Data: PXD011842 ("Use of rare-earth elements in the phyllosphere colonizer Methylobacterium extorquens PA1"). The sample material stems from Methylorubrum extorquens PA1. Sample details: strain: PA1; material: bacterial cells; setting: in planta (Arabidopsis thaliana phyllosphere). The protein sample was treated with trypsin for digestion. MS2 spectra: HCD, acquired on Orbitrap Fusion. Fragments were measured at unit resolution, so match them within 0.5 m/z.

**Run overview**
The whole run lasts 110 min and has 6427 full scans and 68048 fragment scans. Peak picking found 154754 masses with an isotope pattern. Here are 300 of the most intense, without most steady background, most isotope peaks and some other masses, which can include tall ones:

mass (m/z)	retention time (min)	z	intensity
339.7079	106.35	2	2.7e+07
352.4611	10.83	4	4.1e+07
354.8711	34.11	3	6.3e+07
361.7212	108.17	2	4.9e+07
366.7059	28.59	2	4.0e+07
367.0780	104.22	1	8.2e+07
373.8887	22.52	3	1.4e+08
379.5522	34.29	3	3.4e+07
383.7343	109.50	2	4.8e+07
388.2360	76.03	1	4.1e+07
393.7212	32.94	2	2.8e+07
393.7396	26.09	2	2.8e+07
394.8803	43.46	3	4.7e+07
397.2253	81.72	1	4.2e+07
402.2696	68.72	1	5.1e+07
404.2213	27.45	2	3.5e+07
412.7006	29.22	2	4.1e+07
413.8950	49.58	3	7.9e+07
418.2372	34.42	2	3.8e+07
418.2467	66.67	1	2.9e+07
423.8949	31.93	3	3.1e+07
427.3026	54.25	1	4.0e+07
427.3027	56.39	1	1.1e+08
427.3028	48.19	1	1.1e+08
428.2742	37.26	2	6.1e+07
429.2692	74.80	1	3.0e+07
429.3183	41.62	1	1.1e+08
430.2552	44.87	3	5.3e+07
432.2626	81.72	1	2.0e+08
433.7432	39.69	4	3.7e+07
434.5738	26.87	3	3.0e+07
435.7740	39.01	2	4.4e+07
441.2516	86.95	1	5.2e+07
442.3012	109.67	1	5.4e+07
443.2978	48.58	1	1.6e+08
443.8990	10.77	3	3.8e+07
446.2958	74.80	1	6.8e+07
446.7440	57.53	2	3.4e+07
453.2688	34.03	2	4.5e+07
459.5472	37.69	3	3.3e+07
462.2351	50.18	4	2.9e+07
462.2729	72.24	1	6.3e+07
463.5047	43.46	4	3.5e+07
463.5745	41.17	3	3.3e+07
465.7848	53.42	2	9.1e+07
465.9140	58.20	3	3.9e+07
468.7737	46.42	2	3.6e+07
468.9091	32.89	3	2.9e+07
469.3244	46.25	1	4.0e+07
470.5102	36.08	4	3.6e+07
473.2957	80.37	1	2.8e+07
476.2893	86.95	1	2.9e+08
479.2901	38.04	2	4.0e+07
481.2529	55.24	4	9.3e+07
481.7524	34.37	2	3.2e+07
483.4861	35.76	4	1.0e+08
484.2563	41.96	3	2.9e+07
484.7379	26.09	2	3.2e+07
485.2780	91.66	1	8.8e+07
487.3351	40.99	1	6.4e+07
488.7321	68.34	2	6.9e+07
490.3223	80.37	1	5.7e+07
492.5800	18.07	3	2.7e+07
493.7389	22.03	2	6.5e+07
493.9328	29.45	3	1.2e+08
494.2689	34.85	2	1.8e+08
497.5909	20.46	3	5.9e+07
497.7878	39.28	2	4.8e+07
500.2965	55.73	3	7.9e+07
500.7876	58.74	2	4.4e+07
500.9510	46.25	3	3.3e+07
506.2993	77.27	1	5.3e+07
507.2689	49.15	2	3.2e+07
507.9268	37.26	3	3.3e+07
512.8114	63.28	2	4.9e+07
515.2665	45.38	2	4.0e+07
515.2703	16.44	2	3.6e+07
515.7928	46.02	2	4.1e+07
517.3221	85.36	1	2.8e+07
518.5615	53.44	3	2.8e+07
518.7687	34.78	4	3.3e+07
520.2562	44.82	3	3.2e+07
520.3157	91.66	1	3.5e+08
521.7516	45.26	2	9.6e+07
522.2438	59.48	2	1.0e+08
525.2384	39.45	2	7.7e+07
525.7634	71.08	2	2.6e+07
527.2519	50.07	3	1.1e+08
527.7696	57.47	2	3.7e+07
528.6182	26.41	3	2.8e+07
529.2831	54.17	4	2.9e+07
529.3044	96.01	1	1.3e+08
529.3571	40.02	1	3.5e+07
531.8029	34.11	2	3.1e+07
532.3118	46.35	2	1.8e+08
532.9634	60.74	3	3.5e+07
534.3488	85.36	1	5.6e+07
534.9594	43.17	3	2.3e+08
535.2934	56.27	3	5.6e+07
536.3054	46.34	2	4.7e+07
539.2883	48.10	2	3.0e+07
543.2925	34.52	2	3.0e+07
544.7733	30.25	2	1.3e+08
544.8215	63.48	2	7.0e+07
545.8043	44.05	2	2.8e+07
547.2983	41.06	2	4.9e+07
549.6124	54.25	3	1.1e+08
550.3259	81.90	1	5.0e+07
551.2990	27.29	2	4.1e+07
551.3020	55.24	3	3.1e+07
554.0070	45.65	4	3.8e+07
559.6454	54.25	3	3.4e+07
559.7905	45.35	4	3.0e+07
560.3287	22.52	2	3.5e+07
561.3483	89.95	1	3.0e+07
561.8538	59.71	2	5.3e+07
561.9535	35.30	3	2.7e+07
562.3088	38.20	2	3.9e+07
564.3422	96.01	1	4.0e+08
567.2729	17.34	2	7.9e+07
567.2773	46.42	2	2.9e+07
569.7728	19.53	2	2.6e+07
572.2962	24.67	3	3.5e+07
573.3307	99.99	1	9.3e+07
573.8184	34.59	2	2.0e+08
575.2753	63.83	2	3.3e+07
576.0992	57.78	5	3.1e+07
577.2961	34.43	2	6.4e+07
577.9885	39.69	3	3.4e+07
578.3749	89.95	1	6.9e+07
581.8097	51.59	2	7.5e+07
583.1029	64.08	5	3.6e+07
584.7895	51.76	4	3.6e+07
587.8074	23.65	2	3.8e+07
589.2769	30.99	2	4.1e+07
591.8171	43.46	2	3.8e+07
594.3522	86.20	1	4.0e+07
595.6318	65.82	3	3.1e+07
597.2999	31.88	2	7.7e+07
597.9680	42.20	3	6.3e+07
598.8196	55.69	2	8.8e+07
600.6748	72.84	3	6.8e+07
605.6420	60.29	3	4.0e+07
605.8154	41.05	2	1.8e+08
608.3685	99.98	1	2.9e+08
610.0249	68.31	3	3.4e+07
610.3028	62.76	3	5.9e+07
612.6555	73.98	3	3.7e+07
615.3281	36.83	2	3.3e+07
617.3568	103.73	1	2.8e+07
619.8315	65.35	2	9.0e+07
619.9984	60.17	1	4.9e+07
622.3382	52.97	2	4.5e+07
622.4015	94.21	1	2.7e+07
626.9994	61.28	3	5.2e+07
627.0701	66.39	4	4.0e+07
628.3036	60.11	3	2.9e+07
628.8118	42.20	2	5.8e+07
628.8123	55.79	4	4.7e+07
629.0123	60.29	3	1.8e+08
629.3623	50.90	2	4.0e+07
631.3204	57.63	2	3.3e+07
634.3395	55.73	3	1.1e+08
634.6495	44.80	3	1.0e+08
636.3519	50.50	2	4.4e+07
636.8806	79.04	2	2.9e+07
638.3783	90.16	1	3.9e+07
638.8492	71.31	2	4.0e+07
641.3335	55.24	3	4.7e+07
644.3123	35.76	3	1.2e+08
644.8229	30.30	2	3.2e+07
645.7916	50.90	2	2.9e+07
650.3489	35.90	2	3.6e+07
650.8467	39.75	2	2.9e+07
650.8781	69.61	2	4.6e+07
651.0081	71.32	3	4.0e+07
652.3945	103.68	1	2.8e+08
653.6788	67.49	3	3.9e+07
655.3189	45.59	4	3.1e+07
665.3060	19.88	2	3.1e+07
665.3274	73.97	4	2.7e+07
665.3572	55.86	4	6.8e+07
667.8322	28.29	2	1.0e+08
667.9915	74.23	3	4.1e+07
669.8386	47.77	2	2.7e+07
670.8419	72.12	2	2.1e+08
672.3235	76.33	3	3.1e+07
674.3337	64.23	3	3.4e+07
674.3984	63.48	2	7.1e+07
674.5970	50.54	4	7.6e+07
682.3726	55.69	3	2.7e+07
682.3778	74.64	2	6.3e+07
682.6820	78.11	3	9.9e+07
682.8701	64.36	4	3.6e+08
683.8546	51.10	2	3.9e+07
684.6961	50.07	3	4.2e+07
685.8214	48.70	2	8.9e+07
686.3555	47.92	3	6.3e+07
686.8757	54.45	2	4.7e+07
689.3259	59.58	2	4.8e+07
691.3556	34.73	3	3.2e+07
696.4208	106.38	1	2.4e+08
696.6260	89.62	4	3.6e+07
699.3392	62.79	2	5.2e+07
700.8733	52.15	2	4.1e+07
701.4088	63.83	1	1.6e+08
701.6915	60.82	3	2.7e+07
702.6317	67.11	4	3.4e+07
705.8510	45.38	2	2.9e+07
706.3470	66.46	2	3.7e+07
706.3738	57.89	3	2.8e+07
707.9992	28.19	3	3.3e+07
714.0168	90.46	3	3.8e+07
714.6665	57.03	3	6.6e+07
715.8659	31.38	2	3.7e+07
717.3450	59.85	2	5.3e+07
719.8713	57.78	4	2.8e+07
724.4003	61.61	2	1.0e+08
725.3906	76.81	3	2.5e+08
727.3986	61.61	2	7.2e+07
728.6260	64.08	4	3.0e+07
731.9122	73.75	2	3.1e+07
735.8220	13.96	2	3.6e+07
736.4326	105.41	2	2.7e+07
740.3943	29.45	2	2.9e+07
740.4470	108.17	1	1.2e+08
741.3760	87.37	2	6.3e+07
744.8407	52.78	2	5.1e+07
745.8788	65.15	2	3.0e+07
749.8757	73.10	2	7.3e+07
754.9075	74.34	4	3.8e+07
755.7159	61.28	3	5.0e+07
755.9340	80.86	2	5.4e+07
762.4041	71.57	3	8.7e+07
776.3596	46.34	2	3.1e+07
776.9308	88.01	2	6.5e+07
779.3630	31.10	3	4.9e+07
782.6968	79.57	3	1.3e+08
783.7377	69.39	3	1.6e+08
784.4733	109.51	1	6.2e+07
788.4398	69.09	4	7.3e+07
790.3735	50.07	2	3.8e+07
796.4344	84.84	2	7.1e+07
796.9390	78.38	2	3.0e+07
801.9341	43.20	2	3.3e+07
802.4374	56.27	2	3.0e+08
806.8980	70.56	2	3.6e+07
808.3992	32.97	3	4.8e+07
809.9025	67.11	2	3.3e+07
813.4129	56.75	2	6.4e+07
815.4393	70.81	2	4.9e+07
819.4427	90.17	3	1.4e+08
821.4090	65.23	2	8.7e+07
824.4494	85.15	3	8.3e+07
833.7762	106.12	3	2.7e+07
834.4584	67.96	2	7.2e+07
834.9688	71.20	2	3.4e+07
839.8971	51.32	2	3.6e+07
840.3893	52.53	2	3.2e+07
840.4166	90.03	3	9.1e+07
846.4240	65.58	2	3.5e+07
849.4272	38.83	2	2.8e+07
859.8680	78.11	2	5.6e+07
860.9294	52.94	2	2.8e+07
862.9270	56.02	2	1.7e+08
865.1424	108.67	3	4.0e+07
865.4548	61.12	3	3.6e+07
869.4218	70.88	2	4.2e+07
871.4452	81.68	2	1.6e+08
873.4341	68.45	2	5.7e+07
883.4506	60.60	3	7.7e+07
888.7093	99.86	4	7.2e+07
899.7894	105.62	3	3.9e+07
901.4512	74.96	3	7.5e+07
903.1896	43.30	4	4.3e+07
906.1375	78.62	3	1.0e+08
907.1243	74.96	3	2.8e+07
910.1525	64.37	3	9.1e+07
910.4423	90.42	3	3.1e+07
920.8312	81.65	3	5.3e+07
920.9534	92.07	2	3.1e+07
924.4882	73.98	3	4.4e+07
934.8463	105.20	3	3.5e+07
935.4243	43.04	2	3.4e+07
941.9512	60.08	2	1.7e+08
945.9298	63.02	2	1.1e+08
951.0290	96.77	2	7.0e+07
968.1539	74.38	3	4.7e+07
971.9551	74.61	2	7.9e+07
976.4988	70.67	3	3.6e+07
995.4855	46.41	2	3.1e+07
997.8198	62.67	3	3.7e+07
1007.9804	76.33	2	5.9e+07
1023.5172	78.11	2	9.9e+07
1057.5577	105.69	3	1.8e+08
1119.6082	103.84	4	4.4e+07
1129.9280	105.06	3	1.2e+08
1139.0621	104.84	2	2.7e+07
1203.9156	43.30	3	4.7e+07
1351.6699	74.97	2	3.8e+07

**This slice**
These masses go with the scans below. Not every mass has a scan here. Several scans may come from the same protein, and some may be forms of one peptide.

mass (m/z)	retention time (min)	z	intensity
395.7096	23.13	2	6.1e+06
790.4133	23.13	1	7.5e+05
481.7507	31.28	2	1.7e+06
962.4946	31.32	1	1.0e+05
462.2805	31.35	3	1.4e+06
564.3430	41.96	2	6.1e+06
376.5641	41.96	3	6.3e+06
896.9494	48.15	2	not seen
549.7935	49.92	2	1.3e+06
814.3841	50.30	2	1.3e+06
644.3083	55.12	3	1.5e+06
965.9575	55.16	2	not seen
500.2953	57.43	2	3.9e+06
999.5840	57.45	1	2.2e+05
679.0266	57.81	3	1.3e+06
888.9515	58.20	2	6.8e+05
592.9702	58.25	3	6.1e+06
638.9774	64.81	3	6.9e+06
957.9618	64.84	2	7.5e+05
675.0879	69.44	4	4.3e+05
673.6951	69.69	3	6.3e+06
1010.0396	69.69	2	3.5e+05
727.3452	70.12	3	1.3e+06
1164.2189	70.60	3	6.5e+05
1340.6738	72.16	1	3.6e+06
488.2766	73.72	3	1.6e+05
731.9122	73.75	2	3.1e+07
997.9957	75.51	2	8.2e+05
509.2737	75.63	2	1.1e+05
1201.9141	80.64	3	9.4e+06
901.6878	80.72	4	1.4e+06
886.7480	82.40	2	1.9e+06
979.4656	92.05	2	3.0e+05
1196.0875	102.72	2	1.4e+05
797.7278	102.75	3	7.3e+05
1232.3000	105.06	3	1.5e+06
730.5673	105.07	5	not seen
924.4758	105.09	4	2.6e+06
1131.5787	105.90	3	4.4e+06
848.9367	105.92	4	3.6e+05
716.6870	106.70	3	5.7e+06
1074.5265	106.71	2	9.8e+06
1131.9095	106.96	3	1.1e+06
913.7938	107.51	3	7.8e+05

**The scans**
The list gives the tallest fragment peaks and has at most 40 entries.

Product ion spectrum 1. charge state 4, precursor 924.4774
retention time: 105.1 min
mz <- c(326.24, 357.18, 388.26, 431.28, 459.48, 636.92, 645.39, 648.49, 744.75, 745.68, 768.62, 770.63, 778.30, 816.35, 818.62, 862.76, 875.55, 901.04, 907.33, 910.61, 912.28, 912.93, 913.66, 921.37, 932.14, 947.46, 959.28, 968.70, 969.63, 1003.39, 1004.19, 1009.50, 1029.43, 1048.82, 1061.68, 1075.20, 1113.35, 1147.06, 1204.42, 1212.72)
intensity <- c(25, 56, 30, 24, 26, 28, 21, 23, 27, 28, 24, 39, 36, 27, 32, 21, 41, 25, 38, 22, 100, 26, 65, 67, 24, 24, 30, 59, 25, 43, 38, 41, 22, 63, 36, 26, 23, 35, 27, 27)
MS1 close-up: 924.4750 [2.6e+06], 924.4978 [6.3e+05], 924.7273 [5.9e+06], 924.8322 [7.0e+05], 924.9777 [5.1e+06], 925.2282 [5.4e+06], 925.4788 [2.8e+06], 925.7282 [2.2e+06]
Peak assignments: {"388.26": "y3+", "459.48": "y4+", "645.39": "y5+", "875.55": "y7+", "1061.68": "y9+", "431.28": "b4+", "862.76": "b17++", "912.28": "b18++", "968.70": "b19++", "1048.82": "b20++", "1212.72": "b23++"}
Assignment: VMEAVGAGIKEHAPDAFVIC[Carbamidomethyl]ITNPLDAMVWALQK (prob. 90%)

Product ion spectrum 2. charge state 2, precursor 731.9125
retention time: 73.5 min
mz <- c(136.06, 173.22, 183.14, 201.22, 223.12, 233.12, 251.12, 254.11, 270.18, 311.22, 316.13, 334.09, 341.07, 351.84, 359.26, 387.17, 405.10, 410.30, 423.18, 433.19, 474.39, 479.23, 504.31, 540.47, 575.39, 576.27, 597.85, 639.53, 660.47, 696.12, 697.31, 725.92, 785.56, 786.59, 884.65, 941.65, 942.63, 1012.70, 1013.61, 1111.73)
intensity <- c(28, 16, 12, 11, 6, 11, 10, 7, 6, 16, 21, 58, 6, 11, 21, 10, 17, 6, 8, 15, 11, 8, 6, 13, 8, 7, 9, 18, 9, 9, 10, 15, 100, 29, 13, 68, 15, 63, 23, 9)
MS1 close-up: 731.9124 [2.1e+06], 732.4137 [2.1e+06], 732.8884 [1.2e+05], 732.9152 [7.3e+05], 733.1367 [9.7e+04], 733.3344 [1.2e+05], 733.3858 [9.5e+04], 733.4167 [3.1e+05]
Peak assignments: {"359.26": "y3+", "474.39": "y4+", "575.39": "y5+", "785.56": "y7+", "884.65": "y8+", "941.65": "y9+", "1012.70": "y10+", "1111.73": "y11+", "251.12": "b2+", "233.12": "b2-H2O+", "334.09": "b3-H2O+", "433.19": "b4-H2O+", "504.31": "b5-H2O+", "660.47": "b7-H2O+", "223.12": "a2+", "423.18": "a4+", "786.59": "y7+ isotope", "942.63": "y9+ isotope", "1013.61": "y10+ isotope"}
Assignment: YSTVAGVPLTDLVK (prob. 99%)

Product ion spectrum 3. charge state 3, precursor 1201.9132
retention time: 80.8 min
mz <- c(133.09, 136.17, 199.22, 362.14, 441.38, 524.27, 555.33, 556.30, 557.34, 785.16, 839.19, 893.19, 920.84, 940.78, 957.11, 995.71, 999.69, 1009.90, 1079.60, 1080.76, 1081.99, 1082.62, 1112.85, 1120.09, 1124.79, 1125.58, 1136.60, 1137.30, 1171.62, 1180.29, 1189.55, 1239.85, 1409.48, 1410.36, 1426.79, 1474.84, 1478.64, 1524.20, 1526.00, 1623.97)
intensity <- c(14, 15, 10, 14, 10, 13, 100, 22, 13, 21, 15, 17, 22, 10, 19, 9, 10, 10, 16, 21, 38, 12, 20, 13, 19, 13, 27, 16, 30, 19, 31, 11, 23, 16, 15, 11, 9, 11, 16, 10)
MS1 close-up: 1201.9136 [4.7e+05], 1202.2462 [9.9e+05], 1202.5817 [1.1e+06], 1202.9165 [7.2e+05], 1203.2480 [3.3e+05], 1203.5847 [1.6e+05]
Peak assignments: {"555.33": "y5+", "1079.60": "y11+", "920.84": "y18++", "1124.79": "y22++", "1189.55": "y23++", "1524.20": "y29++", "1081.99": "y31+++", "199.22": "b2+", "362.14": "b3+", "1180.29": "y23-H2O++", "1009.90": "b19-H2O++", "441.38": "y4-NH3+ or b4-H2O+", "136.17": "imm. Y", "556.30": "y5+ isotope"}
Assignment: TPYPVDDPNIDEPRGPGSEPDYLPGGPTDPGIRL (prob. 90%)

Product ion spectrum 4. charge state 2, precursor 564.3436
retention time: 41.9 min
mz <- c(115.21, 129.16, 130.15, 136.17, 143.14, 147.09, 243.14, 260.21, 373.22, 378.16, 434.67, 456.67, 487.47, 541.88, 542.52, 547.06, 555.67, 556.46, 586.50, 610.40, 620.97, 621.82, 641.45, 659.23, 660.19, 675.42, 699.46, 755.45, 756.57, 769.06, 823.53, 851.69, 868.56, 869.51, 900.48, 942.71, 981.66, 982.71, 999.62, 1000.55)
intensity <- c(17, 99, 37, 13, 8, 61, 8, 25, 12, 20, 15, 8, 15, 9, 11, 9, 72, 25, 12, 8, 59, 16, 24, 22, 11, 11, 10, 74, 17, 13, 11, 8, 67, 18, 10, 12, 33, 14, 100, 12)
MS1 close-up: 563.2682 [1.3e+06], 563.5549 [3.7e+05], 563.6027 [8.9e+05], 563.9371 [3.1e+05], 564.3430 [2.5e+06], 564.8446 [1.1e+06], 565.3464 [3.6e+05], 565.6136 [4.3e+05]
Peak assignments: {"147.09": "y1+", "260.21": "y2+", "373.22": "y3+", "487.47": "y4+", "586.50": "y5+", "699.46": "y6+", "942.71": "y9+", "999.62": "y10+", "243.14": "b3+", "641.45": "b7+", "755.45": "b8+", "868.56": "b9+", "981.66": "b10+", "129.16": "y1-H2O+", "851.69": "b9-NH3+", "555.67": "parent-H2O++", "756.57": "b8+ isotope", "869.51": "b9+ isotope", "982.71": "b10+ isotope", "1000.55": "y10+ isotope"}
Assignment: KGGGEIVNLLK (prob. 99%)

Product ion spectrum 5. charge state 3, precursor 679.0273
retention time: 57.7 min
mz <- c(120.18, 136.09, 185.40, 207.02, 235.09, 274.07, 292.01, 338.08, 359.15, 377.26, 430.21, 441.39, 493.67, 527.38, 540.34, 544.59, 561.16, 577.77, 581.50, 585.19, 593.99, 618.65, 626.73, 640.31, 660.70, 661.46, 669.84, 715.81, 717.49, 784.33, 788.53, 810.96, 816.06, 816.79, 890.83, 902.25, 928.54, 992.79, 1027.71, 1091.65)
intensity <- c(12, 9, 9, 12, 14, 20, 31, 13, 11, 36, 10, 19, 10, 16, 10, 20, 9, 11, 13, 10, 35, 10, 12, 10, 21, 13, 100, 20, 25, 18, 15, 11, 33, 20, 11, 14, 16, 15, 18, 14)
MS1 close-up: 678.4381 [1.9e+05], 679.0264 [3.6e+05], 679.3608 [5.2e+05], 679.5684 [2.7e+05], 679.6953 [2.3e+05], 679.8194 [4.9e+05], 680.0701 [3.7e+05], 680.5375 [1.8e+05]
Peak assignments: {"561.16": "y5+", "788.53": "y8+", "1091.65": "y11+", "816.06": "y16++", "544.59": "y16+++", "235.09": "b2+", "292.01": "b3+", "430.21": "y4-H2O+", "377.26": "a4+", "717.49": "y7+ or b7+", "120.18": "imm. F"}
Assignment: FSGLPTNKVVGM[Oxidation]AGVLDSAR (prob. 99%)

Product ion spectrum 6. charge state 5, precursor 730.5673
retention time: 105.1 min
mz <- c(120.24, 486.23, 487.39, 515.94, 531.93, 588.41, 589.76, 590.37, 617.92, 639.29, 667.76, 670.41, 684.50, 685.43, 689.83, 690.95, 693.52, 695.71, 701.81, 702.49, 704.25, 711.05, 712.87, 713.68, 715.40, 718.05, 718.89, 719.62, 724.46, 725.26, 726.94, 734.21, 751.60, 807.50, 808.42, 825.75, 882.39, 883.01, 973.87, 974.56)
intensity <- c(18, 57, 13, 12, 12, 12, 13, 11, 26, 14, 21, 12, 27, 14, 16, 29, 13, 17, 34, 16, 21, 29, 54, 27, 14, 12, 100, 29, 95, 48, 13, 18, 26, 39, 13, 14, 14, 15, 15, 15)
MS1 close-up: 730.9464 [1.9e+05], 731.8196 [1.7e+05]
Peak assignments: {"486.23": "y4+", "807.50": "y15++", "588.41": "b4+", "515.94": "b8++", "617.92": "b10++", "711.05": "b12++", "882.39": "b15++", "667.76": "b11++ or y19+++", "684.50": "y13++ or b5-NH3+", "726.94": "parent-H2O^5", "487.39": "y4+ isotope"}
Assignment: FRHFLAEEFGVSVEDVTAFVLGGHGDDMVPLTR via the M+1 peak (prob. 90%)

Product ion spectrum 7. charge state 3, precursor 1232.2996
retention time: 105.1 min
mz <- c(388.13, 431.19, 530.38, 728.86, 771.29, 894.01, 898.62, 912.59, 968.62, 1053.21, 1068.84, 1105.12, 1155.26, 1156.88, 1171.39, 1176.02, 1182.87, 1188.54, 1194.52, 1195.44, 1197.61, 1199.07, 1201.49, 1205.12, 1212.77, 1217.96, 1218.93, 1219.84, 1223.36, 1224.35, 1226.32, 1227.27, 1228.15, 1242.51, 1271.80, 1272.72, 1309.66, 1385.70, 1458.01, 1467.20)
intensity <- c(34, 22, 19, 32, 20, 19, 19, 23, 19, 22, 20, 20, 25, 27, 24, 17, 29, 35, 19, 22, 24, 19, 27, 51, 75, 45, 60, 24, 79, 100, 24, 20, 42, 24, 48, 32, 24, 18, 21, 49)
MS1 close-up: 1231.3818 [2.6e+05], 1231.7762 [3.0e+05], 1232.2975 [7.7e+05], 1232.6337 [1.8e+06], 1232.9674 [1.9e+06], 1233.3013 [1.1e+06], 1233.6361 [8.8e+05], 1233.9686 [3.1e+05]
Same neutral mass as scan 1, at another charge and at about the same time. Recurring here: that scan's b4+, b19++, b23++ and y3+.
Peak assignments: {"388.13": "y3+", "1271.80": "y11+", "1385.70": "y12+", "1201.49": "y21++", "431.19": "b4+", "530.38": "b5+", "968.62": "b19++", "1105.12": "b21++", "1212.77": "b23++", "1467.20": "b28-H2O++", "1226.32": "parent-H2O+++", "1272.72": "y11+ isotope"}
Assignment: VMEAVGAGIKEHAPDAFVIC[Carbamidomethyl]ITNPLDAMVWALQK (prob. 60%); other (prob. 40%)

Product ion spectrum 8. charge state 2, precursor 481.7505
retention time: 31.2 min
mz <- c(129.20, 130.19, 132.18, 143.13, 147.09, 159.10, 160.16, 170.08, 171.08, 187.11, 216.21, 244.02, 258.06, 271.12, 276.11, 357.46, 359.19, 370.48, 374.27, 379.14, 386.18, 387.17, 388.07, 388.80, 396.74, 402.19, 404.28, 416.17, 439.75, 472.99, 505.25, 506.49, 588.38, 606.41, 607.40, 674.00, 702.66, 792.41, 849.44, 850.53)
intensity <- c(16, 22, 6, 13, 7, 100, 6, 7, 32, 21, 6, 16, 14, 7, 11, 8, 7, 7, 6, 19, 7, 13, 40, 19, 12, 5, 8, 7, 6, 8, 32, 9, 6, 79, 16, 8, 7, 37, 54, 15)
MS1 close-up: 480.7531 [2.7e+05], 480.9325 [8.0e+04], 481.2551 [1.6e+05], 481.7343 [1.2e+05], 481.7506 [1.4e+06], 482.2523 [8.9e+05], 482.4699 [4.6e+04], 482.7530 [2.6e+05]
Peak assignments: {"147.09": "y1+", "276.11": "y2+", "404.28": "y3+", "505.25": "y4+", "606.41": "y5+", "792.41": "y6+", "396.74": "y6++", "849.44": "y7+", "171.08": "b2+", "129.20": "y1-H2O+", "130.19": "y1-NH3+", "386.18": "y3-H2O+", "387.17": "y3-NH3+", "588.38": "y5-H2O+", "143.13": "a2+", "472.99": "parent-H2O++", "159.10": "imm. W", "607.40": "y5+ isotope", "850.53": "y7+ isotope"}
Assignment: LGWTTQEK (prob. 99%)

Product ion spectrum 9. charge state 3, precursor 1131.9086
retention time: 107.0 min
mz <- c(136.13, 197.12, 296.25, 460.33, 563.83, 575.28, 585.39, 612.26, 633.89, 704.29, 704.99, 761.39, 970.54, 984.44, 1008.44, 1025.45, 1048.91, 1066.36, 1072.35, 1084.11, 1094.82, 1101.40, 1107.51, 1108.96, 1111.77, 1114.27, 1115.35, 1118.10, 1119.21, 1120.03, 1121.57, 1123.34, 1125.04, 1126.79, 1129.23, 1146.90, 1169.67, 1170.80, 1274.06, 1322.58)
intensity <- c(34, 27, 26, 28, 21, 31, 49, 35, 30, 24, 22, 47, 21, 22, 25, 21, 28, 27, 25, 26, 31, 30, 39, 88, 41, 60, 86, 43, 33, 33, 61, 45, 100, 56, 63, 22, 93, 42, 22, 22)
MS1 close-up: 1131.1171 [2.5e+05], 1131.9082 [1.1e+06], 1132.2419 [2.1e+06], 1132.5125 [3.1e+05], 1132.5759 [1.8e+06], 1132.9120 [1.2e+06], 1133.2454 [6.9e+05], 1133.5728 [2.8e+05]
Peak assignments: {"460.33": "y4+", "575.28": "y5+", "704.29": "y6+", "761.39": "y7+", "1169.67": "y11+", "585.39": "y11++", "612.26": "b6+", "704.99": "b13++", "136.13": "imm. Y", "1170.80": "y11+ isotope"}
Assignment: VLPC[Carbamidomethyl]AAYLDGQYGIDGLYVGVPVVIGEN[Deamidated]GVER (prob. 60%); other (prob. 40%)

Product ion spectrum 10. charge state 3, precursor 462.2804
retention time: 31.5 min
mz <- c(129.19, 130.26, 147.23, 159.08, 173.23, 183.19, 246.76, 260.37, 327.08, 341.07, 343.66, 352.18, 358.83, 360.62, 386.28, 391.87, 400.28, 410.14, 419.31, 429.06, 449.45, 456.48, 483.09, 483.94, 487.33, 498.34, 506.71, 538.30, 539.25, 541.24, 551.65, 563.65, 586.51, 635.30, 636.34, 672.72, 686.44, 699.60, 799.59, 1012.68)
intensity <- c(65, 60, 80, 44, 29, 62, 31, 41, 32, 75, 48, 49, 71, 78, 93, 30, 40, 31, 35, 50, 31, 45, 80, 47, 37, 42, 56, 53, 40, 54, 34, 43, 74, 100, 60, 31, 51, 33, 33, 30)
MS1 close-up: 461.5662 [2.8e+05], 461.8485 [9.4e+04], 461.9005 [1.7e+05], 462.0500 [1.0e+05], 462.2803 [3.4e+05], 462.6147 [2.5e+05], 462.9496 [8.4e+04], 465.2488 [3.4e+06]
Against scan 4, the neutral mass is about 257.15 Da heavier. Recurring here: scan 4's y1+, y2+, y4+, y5+ and y6+. Shifted by that mass: scan 4's b8+ to 1012.68 (b10+ here).
Peak assignments: {"147.23": "y1+", "260.37": "y2+", "487.33": "y4+", "586.51": "y5+", "699.60": "y6+", "386.28": "b3+", "686.44": "b7+", "343.66": "b7++", "799.59": "b8+", "400.28": "b8++", "1012.68": "b10+", "563.65": "b11++", "129.19": "y1-H2O+", "456.48": "parent-H2O+++"}
Assignment: TRKGGGEIVNLLK (prob. 99%)

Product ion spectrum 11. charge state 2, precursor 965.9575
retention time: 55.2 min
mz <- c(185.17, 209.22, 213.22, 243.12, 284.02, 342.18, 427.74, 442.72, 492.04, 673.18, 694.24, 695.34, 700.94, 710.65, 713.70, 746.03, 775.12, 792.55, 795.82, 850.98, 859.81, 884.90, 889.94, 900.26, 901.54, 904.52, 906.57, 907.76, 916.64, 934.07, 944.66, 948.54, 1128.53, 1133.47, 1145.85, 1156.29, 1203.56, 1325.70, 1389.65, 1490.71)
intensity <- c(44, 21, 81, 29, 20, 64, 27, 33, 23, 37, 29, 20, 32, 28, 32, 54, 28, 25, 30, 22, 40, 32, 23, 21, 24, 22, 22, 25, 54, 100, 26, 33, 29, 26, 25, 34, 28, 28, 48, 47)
Peak assignments: {"1128.53": "y9+", "1389.65": "y11+", "1490.71": "y12+", "746.03": "y12++", "795.82": "y13++", "859.81": "y14++", "916.64": "y15++", "213.22": "b2+", "342.18": "b3+", "850.98": "y14-H2O++", "901.54": "b8-NH3+", "185.17": "a2+"}
Assignment: VLEVTFNDDEKAM[Oxidation]FEK (prob. 90%)

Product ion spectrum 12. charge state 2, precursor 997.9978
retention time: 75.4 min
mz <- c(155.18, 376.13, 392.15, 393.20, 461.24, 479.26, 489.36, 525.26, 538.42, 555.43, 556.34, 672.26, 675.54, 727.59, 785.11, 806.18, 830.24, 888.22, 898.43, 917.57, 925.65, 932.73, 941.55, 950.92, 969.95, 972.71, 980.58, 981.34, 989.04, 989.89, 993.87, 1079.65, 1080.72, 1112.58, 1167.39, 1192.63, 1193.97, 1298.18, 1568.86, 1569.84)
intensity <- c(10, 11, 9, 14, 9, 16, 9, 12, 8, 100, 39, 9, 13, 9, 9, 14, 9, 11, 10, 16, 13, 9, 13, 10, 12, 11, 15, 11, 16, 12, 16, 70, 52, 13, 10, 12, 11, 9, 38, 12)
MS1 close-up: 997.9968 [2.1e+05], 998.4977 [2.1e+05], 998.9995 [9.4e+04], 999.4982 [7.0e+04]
Peak assignments: {"555.43": "y5+", "925.65": "y9+", "1079.65": "y11+", "1192.63": "y12+", "155.18": "b2+", "525.26": "b6+", "932.73": "b19++", "538.42": "y5-NH3+", "898.43": "b9-H2O+", "989.04": "parent-H2O++", "556.34": "y5+ isotope", "1080.72": "y11+ isotope"}
Assignment: GPGSEPDYLPGGPTDPGIRL (prob. 90%)

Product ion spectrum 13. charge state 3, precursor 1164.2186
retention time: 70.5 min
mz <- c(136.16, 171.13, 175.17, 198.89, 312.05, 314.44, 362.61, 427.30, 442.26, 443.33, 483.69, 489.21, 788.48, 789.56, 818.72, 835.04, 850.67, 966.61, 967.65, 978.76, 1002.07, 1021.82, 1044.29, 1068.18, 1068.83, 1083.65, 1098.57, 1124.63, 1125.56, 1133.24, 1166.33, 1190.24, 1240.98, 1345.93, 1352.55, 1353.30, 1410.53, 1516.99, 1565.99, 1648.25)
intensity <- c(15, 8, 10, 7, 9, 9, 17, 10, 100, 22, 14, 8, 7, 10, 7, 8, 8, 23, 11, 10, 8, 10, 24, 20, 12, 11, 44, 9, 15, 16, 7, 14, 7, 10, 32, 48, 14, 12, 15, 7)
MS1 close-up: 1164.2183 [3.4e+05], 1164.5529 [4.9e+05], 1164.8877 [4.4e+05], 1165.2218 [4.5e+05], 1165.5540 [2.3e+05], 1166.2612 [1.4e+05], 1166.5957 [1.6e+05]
Compared with scan 3, the neutral mass is about 113.08 Da lighter. Shared peaks include that scan's b2+. Shifted by that mass, divided by the ion's charge: that scan's y5+ to 442.26 (y4+ here), y11+ to 966.61 (y10+ here), y31+++ to 1044.29 (y30+++ here).
Peak assignments: {"175.17": "y1+", "442.26": "y4+", "966.61": "y10+", "483.69": "y10++", "1190.24": "y23++", "1352.55": "y26++", "978.76": "y28+++", "1516.99": "y29++", "1044.29": "y30+++", "1098.57": "y31+++", "198.89": "b2+", "788.48": "b7+", "171.13": "a2+", "136.16": "imm. Y", "443.33": "y4+ isotope", "967.65": "y10+ isotope"}
Assignment: TPYPVDDPNIDEPRGPGSEPDYLPGGPTDPGIR (prob. 90%)

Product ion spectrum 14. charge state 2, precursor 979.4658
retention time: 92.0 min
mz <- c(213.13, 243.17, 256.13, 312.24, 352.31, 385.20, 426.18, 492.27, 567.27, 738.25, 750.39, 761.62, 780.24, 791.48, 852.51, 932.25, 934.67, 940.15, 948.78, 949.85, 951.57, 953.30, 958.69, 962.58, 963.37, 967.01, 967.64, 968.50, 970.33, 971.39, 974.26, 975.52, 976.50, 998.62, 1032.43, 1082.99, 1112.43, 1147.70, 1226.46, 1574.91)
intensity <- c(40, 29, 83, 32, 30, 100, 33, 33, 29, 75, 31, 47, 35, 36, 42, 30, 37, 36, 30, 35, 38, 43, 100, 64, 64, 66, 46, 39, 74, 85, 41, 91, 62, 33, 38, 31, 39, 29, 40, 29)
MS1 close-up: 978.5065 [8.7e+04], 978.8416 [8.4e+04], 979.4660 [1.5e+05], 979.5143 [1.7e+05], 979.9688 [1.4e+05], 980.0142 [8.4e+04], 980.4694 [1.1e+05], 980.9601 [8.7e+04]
Peak assignments: {"1112.43": "y9+", "1226.46": "y10+", "738.25": "y12++", "256.13": "b2+", "385.20": "b3+", "567.27": "b5-H2O+", "970.33": "parent-H2O++"}
Assignment: [Carbamyl]-VLEVTFNDDEKAMFEK (prob. 35%); other (prob. 65%)

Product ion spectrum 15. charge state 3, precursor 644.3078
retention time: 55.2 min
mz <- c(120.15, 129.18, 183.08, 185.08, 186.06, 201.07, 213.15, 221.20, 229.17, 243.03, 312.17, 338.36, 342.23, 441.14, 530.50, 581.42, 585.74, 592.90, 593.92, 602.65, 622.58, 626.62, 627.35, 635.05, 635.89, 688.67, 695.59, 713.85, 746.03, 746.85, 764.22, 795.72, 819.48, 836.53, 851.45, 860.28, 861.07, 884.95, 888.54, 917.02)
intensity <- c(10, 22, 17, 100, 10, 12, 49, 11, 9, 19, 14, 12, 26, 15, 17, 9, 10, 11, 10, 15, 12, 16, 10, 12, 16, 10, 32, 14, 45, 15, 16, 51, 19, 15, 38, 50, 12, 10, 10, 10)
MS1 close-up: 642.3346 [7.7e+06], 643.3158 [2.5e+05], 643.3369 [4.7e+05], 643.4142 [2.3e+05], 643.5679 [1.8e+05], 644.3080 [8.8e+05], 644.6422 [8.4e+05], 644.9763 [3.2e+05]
The same neutral mass as scan 11, at another charge and at about the same time. The peaks in common include scan 11's b2+, b3+, y12++, y13++ and y14++.
Peak assignments: {"695.59": "y11++", "746.03": "y12++", "795.72": "y13++", "860.28": "y14++", "213.15": "b2+", "342.23": "b3+", "441.14": "b4+", "129.18": "y1-H2O+", "819.48": "b14-H2O++", "185.08": "a2+", "120.15": "imm. F"}
Assignment: VLEVTFNDDEKAM[Oxidation]FEK (prob. 90%)

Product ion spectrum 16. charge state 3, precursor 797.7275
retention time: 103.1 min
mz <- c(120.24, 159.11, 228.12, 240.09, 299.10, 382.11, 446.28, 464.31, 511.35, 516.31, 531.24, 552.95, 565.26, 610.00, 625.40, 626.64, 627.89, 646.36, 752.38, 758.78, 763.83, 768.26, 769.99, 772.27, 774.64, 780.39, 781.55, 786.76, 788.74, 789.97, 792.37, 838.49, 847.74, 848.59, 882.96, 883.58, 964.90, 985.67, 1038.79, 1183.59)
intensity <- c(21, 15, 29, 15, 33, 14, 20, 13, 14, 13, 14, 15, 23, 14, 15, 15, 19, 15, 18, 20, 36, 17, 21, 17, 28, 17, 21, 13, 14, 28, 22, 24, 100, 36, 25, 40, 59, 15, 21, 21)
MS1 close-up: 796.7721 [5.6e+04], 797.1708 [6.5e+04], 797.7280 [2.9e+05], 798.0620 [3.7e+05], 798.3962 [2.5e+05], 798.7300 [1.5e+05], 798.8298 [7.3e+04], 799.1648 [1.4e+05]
Peak assignments: {"531.24": "y4+", "781.55": "y6+", "1183.59": "y10+", "763.83": "y14++", "847.74": "y16++", "882.96": "y17++", "964.90": "y18++", "159.11": "b2+", "464.31": "b5+", "789.97": "y15-H2O++", "228.12": "b3-H2O+", "299.10": "b4-H2O+", "446.28": "b5-H2O+", "838.49": "y16-H2O++ or a9+", "120.24": "imm. F"}
Assignment: TGSAFYAPAASAIAMAESYLRDK (prob. 90%)

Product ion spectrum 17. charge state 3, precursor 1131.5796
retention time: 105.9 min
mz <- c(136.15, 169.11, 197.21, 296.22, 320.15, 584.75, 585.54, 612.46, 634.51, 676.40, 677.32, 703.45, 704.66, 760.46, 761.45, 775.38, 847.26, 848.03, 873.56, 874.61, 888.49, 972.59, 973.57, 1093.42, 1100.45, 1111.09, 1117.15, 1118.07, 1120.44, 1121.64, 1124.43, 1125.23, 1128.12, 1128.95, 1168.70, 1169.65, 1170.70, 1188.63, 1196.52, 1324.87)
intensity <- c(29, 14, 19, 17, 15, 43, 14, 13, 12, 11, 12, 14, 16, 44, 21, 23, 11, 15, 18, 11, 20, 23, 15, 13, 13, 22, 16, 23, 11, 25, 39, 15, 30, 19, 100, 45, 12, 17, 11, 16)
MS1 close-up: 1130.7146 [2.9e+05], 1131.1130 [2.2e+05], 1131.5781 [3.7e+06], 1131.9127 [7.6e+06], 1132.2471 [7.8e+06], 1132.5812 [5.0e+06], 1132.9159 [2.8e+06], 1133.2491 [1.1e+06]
Peak assignments: {"703.45": "y6+", "760.46": "y7+", "873.56": "y8+", "972.59": "y9+", "1168.70": "y11+", "584.75": "y11++", "634.51": "y12++", "1324.87": "y13+", "612.46": "b6+", "775.38": "b7+", "888.49": "b8+", "1188.63": "b11+", "676.40": "b12++", "136.15": "imm. Y", "761.45": "y7+ isotope", "874.61": "y8+ isotope", "973.57": "y9+ isotope", "1169.65": "y11+ isotope"}
Assignment: VLPC[Carbamidomethyl]AAYLDGQYGIDGLYVGVPVVIGENGVER (prob. 90%)

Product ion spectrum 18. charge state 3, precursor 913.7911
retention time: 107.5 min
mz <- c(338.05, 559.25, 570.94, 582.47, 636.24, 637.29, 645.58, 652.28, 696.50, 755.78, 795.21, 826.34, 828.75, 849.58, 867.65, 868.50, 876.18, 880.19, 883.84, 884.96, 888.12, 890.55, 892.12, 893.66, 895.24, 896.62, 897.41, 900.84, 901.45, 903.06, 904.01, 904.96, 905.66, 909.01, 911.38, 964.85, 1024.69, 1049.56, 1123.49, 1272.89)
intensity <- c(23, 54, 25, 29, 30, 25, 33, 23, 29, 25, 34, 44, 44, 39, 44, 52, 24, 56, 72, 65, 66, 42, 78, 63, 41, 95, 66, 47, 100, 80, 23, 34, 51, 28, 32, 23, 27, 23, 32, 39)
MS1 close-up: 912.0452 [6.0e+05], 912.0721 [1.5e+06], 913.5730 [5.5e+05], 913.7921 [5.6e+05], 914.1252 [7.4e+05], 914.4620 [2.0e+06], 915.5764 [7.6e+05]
Peak assignments: {"645.58": "y5+", "636.24": "y11++", "338.05": "b3+", "570.94": "b10++"}
Assignment: EHAPDAFVIC[Carbamidomethyl]ITNPLDAMVWALQK (prob. 90%)

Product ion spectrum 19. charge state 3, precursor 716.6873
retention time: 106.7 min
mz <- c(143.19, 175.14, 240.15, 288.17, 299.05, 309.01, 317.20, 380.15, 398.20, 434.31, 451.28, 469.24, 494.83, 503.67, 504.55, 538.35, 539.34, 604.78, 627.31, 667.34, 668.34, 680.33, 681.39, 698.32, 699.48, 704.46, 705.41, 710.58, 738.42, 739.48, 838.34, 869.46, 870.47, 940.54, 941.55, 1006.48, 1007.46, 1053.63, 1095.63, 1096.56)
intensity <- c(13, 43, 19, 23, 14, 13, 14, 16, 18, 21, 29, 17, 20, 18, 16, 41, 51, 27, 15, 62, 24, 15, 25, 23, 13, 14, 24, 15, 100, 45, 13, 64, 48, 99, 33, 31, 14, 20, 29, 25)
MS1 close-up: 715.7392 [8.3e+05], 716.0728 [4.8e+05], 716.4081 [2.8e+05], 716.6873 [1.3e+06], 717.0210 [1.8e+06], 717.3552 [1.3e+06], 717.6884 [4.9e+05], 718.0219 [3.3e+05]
Compared with scan 16, the neutral mass is about 243.12 Da lighter. Moved by the same mass: scan 16's y4+ to 288.17 (y2+ here), y6+ to 538.35 (y4+ here), y10+ to 940.54 (y8+ here).
Peak assignments: {"175.14": "y1+", "288.17": "y2+", "451.28": "y3+", "538.35": "y4+", "667.34": "y5+", "738.42": "y6+", "869.46": "y7+", "940.54": "y8+", "1053.63": "y9+", "317.20": "b4+", "627.31": "b6+", "698.32": "b7+", "398.20": "b8++", "469.24": "b10++", "1095.63": "b12+", "604.78": "b13++", "434.31": "y3-NH3+", "680.33": "b7-H2O+", "1006.48": "b11-H2O+", "539.34": "b12-H2O++", "668.34": "y5+ isotope", "699.48": "b7+ isotope", "739.48": "y6+ isotope", "941.55": "y8+ isotope", "1007.46": "b11-H2O+ isotope", "1096.56": "b12+ isotope"}
Assignment: TGSAFYAPAASAIAMAESYLR (prob. 99%)

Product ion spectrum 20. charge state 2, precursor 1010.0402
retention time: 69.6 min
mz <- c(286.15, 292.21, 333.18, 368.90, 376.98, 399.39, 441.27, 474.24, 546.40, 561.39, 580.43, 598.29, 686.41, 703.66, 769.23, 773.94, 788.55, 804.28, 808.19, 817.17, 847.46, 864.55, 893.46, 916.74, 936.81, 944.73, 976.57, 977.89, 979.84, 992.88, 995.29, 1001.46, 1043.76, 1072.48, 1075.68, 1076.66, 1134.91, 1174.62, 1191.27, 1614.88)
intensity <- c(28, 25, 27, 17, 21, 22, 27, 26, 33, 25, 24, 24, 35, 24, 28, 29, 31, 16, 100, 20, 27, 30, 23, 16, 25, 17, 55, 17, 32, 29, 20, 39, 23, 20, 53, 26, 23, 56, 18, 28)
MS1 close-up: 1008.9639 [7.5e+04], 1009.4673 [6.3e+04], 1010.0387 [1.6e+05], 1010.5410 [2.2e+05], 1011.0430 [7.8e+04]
Compared with scan 5, this peptide measures about 15.99 Da lighter. Shared peaks include scan 5's b3+, y5+ and y8+. Moved by the same mass, divided by the ion's charge: scan 5's y11+ to 1075.68, y16++ to 808.19.
Peak assignments: {"333.18": "y3+", "561.39": "y5+", "788.55": "y8+", "976.57": "y10+", "1075.68": "y11+", "1174.62": "y12+", "1614.88": "y16+", "808.19": "y16++", "864.55": "y17++", "893.46": "y18++", "936.81": "y19++", "292.21": "b3+", "944.73": "b9+", "1043.76": "b10+", "474.24": "a5+", "916.74": "a9+", "1001.46": "parent-H2O++", "1076.66": "y11+ isotope"}
Assignment: FSGLPTNKVVGMAGVLDSAR (prob. 99%)

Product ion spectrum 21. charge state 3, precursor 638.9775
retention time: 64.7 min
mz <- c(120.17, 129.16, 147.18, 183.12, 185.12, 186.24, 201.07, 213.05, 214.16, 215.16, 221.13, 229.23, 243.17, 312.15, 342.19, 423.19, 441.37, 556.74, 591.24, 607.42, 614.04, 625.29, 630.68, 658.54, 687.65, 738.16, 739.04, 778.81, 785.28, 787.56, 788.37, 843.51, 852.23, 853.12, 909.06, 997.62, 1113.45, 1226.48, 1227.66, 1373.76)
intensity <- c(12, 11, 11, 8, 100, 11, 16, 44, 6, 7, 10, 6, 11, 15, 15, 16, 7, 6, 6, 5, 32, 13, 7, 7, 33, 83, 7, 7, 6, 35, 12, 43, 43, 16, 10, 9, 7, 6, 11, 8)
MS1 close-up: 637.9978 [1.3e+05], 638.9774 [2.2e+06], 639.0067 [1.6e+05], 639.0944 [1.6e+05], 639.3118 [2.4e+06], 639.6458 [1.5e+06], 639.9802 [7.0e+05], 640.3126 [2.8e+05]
Relative to scan 11, this peptide measures about 15.99 Da lighter. The peaks in common include scan 11's b2+ and b3+. Moved by the same mass, divided by the ion's charge: scan 11's y11+ to 1373.76, y12++ to 738.16, y13++ to 787.56, y14++ to 852.23.
Peak assignments: {"147.18": "y1+", "423.19": "y3+", "625.29": "y5+", "997.62": "y8+", "556.74": "y9++", "1226.48": "y10+", "614.04": "y10++", "1373.76": "y11+", "687.65": "y11++", "738.16": "y12++", "787.56": "y13++", "852.23": "y14++", "213.05": "b2+", "342.19": "b3+", "441.37": "b4+", "221.13": "b4++", "129.16": "y1-H2O+", "607.42": "y5-H2O+", "785.28": "b7-H2O+", "185.12": "a2+", "120.17": "imm. F"}
Assignment: VLEVTFNDDEKAMFEK (prob. 99%)

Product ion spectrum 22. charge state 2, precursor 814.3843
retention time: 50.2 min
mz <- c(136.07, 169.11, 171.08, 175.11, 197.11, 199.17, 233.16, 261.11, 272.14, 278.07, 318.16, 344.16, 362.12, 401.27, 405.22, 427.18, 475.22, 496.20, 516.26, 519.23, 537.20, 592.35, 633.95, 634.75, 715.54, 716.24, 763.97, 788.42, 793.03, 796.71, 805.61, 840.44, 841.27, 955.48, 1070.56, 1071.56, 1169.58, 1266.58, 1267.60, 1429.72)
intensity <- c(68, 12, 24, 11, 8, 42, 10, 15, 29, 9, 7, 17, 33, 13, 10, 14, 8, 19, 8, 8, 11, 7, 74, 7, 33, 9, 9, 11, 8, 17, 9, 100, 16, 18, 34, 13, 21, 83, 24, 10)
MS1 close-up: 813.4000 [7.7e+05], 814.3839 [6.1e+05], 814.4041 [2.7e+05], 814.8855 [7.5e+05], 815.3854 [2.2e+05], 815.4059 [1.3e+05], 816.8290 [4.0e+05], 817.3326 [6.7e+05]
Against scan 13, this peptide measures about 1862.88 Da lighter. Shared peaks include that scan's b2+, b7+ and y1+.
Peak assignments: {"175.11": "y1+", "272.14": "y2+", "401.27": "y3+", "516.26": "y4+", "840.44": "y7+", "955.48": "y8+", "1070.56": "y9+", "1169.58": "y10+", "1266.58": "y11+", "633.95": "y11++", "1429.72": "y12+", "715.54": "y12++", "763.97": "y13++", "199.17": "b2+", "362.12": "b3+", "788.42": "b7+", "344.16": "b3-H2O+", "171.08": "a2+", "805.61": "parent-H2O++", "136.07": "imm. Y", "841.27": "y7+ isotope", "1071.56": "y9+ isotope", "1267.60": "y11+ isotope"}
Assignment: TPYPVDDPNIDEPR (prob. 99%)

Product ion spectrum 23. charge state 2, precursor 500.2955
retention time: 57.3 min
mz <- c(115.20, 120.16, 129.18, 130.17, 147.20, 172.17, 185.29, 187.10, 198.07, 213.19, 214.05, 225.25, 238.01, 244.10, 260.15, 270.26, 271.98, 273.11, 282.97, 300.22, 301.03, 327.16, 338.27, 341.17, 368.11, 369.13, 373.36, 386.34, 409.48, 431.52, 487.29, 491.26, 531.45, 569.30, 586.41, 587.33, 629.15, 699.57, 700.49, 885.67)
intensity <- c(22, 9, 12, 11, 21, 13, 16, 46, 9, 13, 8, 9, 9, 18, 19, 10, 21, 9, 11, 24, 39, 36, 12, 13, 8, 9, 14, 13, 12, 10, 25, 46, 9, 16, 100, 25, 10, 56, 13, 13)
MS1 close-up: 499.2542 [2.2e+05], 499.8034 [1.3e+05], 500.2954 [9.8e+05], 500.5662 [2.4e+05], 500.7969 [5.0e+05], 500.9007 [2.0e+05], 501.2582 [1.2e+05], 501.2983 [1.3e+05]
Compared with scan 4, this peptide measures about 128.10 Da lighter. Shared peaks include scan 4's y1+, y2+, y3+, y4+, y5+ and y6+. Shifted by that mass: that scan's b3+ to 115.20 (b2+ here).
Peak assignments: {"147.20": "y1+", "260.15": "y2+", "373.36": "y3+", "487.29": "y4+", "586.41": "y5+", "699.57": "y6+", "885.67": "y8+", "115.20": "b2+", "172.17": "b3+", "301.03": "b4+", "129.18": "y1-H2O+", "491.26": "parent-H2O++", "587.33": "y5+ isotope", "700.49": "y6+ isotope"}
Assignment: GGGEIVNLLK (prob. 99%)

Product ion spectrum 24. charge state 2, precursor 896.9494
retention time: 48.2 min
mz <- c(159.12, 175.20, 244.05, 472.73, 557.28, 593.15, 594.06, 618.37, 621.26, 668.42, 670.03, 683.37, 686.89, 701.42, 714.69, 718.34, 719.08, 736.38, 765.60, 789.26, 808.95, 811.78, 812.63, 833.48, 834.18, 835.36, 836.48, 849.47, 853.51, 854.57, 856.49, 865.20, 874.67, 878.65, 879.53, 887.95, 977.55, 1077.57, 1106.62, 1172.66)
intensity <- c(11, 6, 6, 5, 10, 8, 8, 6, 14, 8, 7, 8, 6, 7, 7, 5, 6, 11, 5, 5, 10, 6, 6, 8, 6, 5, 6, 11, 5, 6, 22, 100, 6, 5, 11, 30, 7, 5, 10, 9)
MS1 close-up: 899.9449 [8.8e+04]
Peak assignments: {"175.20": "y1+", "621.26": "y5+", "736.38": "y6+", "849.47": "y7+", "977.55": "y8+", "1106.62": "y9+", "668.42": "y11++", "719.08": "y12++", "1172.66": "b10+", "718.34": "y6-H2O+", "887.95": "parent-H2O++", "159.12": "imm. W"}
Assignment: LGWTTQEKLDAM[Oxidation]VER (prob. 99%)

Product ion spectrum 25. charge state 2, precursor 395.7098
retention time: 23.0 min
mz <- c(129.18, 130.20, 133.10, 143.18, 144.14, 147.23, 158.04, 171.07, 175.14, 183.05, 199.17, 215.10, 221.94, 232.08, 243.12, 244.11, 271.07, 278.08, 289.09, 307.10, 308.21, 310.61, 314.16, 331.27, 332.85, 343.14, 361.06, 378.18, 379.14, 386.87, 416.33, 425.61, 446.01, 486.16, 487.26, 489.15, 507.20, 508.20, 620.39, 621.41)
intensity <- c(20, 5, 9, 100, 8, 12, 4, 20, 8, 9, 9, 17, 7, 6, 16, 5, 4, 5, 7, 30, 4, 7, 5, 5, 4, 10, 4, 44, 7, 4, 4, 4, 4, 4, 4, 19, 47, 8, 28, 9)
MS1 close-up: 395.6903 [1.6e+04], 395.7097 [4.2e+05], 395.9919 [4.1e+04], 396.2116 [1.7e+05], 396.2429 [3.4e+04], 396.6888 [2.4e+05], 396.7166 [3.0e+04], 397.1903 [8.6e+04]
Peak assignments: {"147.23": "y1+", "307.10": "y2+", "378.18": "y3+", "507.20": "y4+", "620.39": "y5+", "310.61": "y5++", "171.07": "b2+", "129.18": "y1-H2O+", "289.09": "y2-H2O+", "361.06": "y3-NH3+", "489.15": "y4-H2O+", "143.18": "a2+", "386.87": "parent-H2O++", "379.14": "y3+ isotope", "508.20": "y4+ isotope", "621.41": "y5+ isotope"}
Assignment: GLIEAC[Carbamidomethyl]K (prob. 99%)

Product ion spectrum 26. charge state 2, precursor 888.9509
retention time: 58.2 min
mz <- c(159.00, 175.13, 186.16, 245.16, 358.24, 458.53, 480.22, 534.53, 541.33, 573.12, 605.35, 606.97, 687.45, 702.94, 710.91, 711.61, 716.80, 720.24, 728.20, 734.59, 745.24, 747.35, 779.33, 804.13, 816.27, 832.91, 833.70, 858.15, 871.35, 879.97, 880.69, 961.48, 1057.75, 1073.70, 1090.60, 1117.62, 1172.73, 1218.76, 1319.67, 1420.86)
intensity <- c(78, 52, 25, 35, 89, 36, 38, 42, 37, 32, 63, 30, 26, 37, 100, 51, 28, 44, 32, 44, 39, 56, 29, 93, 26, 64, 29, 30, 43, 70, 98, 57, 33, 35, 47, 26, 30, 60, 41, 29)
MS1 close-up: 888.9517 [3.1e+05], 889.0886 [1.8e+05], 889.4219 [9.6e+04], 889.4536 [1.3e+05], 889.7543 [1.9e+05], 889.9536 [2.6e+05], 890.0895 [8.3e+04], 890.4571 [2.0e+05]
Relative to scan 24, this peptide measures about 16.00 Da lighter. The peaks in common include that scan's b10+ and y1+. Moved by the same mass, divided by the ion's charge: scan 24's y5+ to 605.35, y6+ to 720.24, y8+ to 961.48, y9+ to 1090.60, y12++ to 710.91.
Peak assignments: {"175.13": "y1+", "534.53": "y4+", "605.35": "y5+", "720.24": "y6+", "961.48": "y8+", "1090.60": "y9+", "1218.76": "y10+", "1319.67": "y11+", "1420.86": "y12+", "710.91": "y12++", "804.13": "y13++", "458.53": "b4+", "687.45": "b6+", "816.27": "b7+", "1057.75": "b9+", "1172.73": "b10+", "541.33": "b5-H2O+", "879.97": "parent-H2O++", "159.00": "imm. W"}
Assignment: LGWTTQEKLDAMVER (prob. 99%)

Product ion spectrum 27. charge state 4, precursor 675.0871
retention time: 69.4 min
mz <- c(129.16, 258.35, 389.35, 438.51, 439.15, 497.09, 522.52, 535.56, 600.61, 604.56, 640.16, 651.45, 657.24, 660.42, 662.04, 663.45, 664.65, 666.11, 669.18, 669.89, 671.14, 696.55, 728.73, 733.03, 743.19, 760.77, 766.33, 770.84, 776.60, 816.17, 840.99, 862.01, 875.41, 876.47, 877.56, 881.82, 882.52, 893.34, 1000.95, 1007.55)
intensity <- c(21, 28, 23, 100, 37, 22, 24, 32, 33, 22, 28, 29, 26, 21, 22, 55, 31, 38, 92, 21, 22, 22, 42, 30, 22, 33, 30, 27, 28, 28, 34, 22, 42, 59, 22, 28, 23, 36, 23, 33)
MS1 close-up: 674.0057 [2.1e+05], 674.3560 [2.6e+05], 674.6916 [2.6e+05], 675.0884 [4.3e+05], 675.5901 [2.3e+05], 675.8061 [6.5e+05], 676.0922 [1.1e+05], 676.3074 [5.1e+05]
Peak assignments: nothing assigned
Assignment: unassigned

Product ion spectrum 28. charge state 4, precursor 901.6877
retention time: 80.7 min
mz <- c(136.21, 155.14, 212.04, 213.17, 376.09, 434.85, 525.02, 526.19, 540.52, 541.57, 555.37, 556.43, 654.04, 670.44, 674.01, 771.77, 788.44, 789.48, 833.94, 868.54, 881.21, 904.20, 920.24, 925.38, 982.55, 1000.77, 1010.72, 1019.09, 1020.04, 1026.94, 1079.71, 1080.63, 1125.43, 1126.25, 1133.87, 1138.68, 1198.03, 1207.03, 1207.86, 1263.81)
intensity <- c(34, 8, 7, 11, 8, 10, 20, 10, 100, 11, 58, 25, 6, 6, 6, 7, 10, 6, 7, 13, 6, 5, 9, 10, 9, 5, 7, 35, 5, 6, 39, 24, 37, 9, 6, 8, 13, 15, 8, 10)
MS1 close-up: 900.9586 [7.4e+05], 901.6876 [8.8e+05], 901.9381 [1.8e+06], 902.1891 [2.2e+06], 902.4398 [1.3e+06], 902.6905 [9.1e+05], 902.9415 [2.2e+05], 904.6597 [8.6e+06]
Relative to scan 13, the neutral mass is about 113.09 Da heavier. The peaks in common include that scan's b7+. Shifted by that mass, divided by the ion's charge: scan 13's y4+ to 555.37 (y5+ here), y10+ to 1079.71 (y11+ here), y10++ to 540.52 (y11++ here).
Peak assignments: {"555.37": "y5+", "670.44": "y6+", "868.54": "y8+", "434.85": "y8++", "925.38": "y9+", "982.55": "y10+", "1079.71": "y11+", "540.52": "y11++", "788.44": "b7+", "833.94": "b15++", "1019.09": "b19++", "1125.43": "b21++", "1207.03": "b22++", "1198.03": "b22-NH3++ or b22-H2O++", "136.21": "imm. Y", "556.43": "y5+ isotope", "789.48": "b7+ isotope", "1080.63": "y11+ isotope"}
Assignment: TPYPVDDPNIDEPRGPGSEPDYLPGGPTDPGIRL (prob. 90%)

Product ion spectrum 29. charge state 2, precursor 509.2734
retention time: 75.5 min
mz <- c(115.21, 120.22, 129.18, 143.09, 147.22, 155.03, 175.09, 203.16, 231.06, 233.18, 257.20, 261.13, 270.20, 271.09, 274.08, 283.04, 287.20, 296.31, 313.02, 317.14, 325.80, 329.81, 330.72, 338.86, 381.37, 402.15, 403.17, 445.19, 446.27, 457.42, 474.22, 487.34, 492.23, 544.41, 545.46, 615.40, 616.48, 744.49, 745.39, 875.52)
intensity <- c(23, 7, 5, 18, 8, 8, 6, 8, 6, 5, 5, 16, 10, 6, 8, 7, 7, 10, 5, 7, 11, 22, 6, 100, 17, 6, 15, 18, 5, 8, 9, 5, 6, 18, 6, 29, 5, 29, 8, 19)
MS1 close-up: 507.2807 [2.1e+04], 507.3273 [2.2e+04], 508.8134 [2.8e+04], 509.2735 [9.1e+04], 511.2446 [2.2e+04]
Peak assignments: {"147.22": "y1+", "317.14": "y3+", "445.19": "y5+", "544.41": "y6+", "615.40": "y7+", "744.49": "y8+", "875.52": "y9+", "143.09": "b1+", "274.08": "b2+", "403.17": "b3+", "474.22": "b4+", "129.18": "y1-H2O+", "115.21": "a1+", "545.46": "y6+ isotope", "616.48": "y7+ isotope", "745.39": "y8+ isotope"}
Assignment: [Carbamyl]-VMEAVGAGIK (prob. 90%)

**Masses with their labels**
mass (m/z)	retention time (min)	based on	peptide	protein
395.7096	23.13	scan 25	GLIEAC[Carbamidomethyl]K	mdh
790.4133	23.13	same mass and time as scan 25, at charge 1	GLIEAC[Carbamidomethyl]K	mdh
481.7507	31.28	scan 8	LGWTTQEK	mdh
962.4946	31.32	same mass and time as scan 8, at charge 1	LGWTTQEK	mdh
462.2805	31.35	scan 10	TRKGGGEIVNLLK	mdh
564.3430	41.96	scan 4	KGGGEIVNLLK	mdh
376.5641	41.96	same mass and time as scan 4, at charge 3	KGGGEIVNLLK	mdh
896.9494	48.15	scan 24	LGWTTQEKLDAM[Oxidation]VER	mdh
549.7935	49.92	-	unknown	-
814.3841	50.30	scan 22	TPYPVDDPNIDEPR	Uncharacterized protein (A0A1P8QK80)
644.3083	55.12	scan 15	VLEVTFNDDEKAM[Oxidation]FEK	mdh
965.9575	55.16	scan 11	VLEVTFNDDEKAM[Oxidation]FEK	mdh
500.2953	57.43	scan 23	GGGEIVNLLK	mdh
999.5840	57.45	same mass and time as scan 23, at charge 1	GGGEIVNLLK	mdh
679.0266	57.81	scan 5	FSGLPTNKVVGM[Oxidation]AGVLDSAR	mdh
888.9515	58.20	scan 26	LGWTTQEKLDAMVER	mdh
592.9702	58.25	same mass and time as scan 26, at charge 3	LGWTTQEKLDAMVER	mdh
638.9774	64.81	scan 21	VLEVTFNDDEKAMFEK	mdh
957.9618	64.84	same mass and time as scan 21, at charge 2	VLEVTFNDDEKAMFEK	mdh
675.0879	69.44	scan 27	unknown	-
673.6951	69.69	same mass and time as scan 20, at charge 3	FSGLPTNKVVGMAGVLDSAR	mdh
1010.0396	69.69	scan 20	FSGLPTNKVVGMAGVLDSAR	mdh
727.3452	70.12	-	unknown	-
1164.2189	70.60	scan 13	TPYPVDDPNIDEPRGPGSEPDYLPGGPTDPGIR	Uncharacterized protein (A0A1P8QK80)
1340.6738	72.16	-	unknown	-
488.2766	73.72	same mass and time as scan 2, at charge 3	YSTVAGVPLTDLVK	mdh
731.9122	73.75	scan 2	YSTVAGVPLTDLVK	mdh
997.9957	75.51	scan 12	GPGSEPDYLPGGPTDPGIRL	Uncharacterized protein (A0A1P8QK80)
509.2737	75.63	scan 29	[Carbamyl]-VMEAVGAGIK	mdh
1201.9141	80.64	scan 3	TPYPVDDPNIDEPRGPGSEPDYLPGGPTDPGIRL	Uncharacterized protein (A0A1P8QK80)
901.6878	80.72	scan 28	TPYPVDDPNIDEPRGPGSEPDYLPGGPTDPGIRL	Uncharacterized protein (A0A1P8QK80)
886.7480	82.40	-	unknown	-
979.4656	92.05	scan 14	[Carbamyl]-VLEVTFNDDEKAMFEK (only a guess)	mdh, if the peptide is right
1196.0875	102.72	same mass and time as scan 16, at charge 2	TGSAFYAPAASAIAMAESYLRDK	mdh
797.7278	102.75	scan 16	TGSAFYAPAASAIAMAESYLRDK	mdh
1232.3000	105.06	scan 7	VMEAVGAGIKEHAPDAFVIC[Carbamidomethyl]ITNPLDAMVWALQK (uncertain)	mdh, if the peptide is right
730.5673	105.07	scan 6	FRHFLAEEFGVSVEDVTAFVLGGHGDDMVPLTR via the M+1 peak	mdh
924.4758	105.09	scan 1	VMEAVGAGIKEHAPDAFVIC[Carbamidomethyl]ITNPLDAMVWALQK	mdh
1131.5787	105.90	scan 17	VLPC[Carbamidomethyl]AAYLDGQYGIDGLYVGVPVVIGENGVER	mdh
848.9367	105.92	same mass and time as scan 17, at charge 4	VLPC[Carbamidomethyl]AAYLDGQYGIDGLYVGVPVVIGENGVER	mdh
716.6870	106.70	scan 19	TGSAFYAPAASAIAMAESYLR	mdh
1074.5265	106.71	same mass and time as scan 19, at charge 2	TGSAFYAPAASAIAMAESYLR	mdh
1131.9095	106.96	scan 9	VLPC[Carbamidomethyl]AAYLDGQYGIDGLYVGVPVVIGEN[Deamidated]GVER (uncertain)	mdh, if the peptide is right
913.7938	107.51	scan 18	EHAPDAFVIC[Carbamidomethyl]ITNPLDAMVWALQK	mdh

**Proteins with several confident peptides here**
- Scans 1, 2, 4, 5, 6, 8, 10, 11, 15, 16, 17, 18, 19, 20, 21, 23, 24, 25, 26 and 29: 16 peptides of Malate dehydrogenase (mdh, A9W386, Methylorubrum extorquens). These scans cover residues 99-250, 253-300 and 307-313 of its 320 residues. Scans 7, 9 and 14 may belong here too.
- Scans 3, 12, 13, 22 and 28: 4 peptides of Uncharacterized protein (KEC54_04410, A0A1P8QK80, Methylorubrum extorquens). These scans cover residues 40-73 of its 73 residues.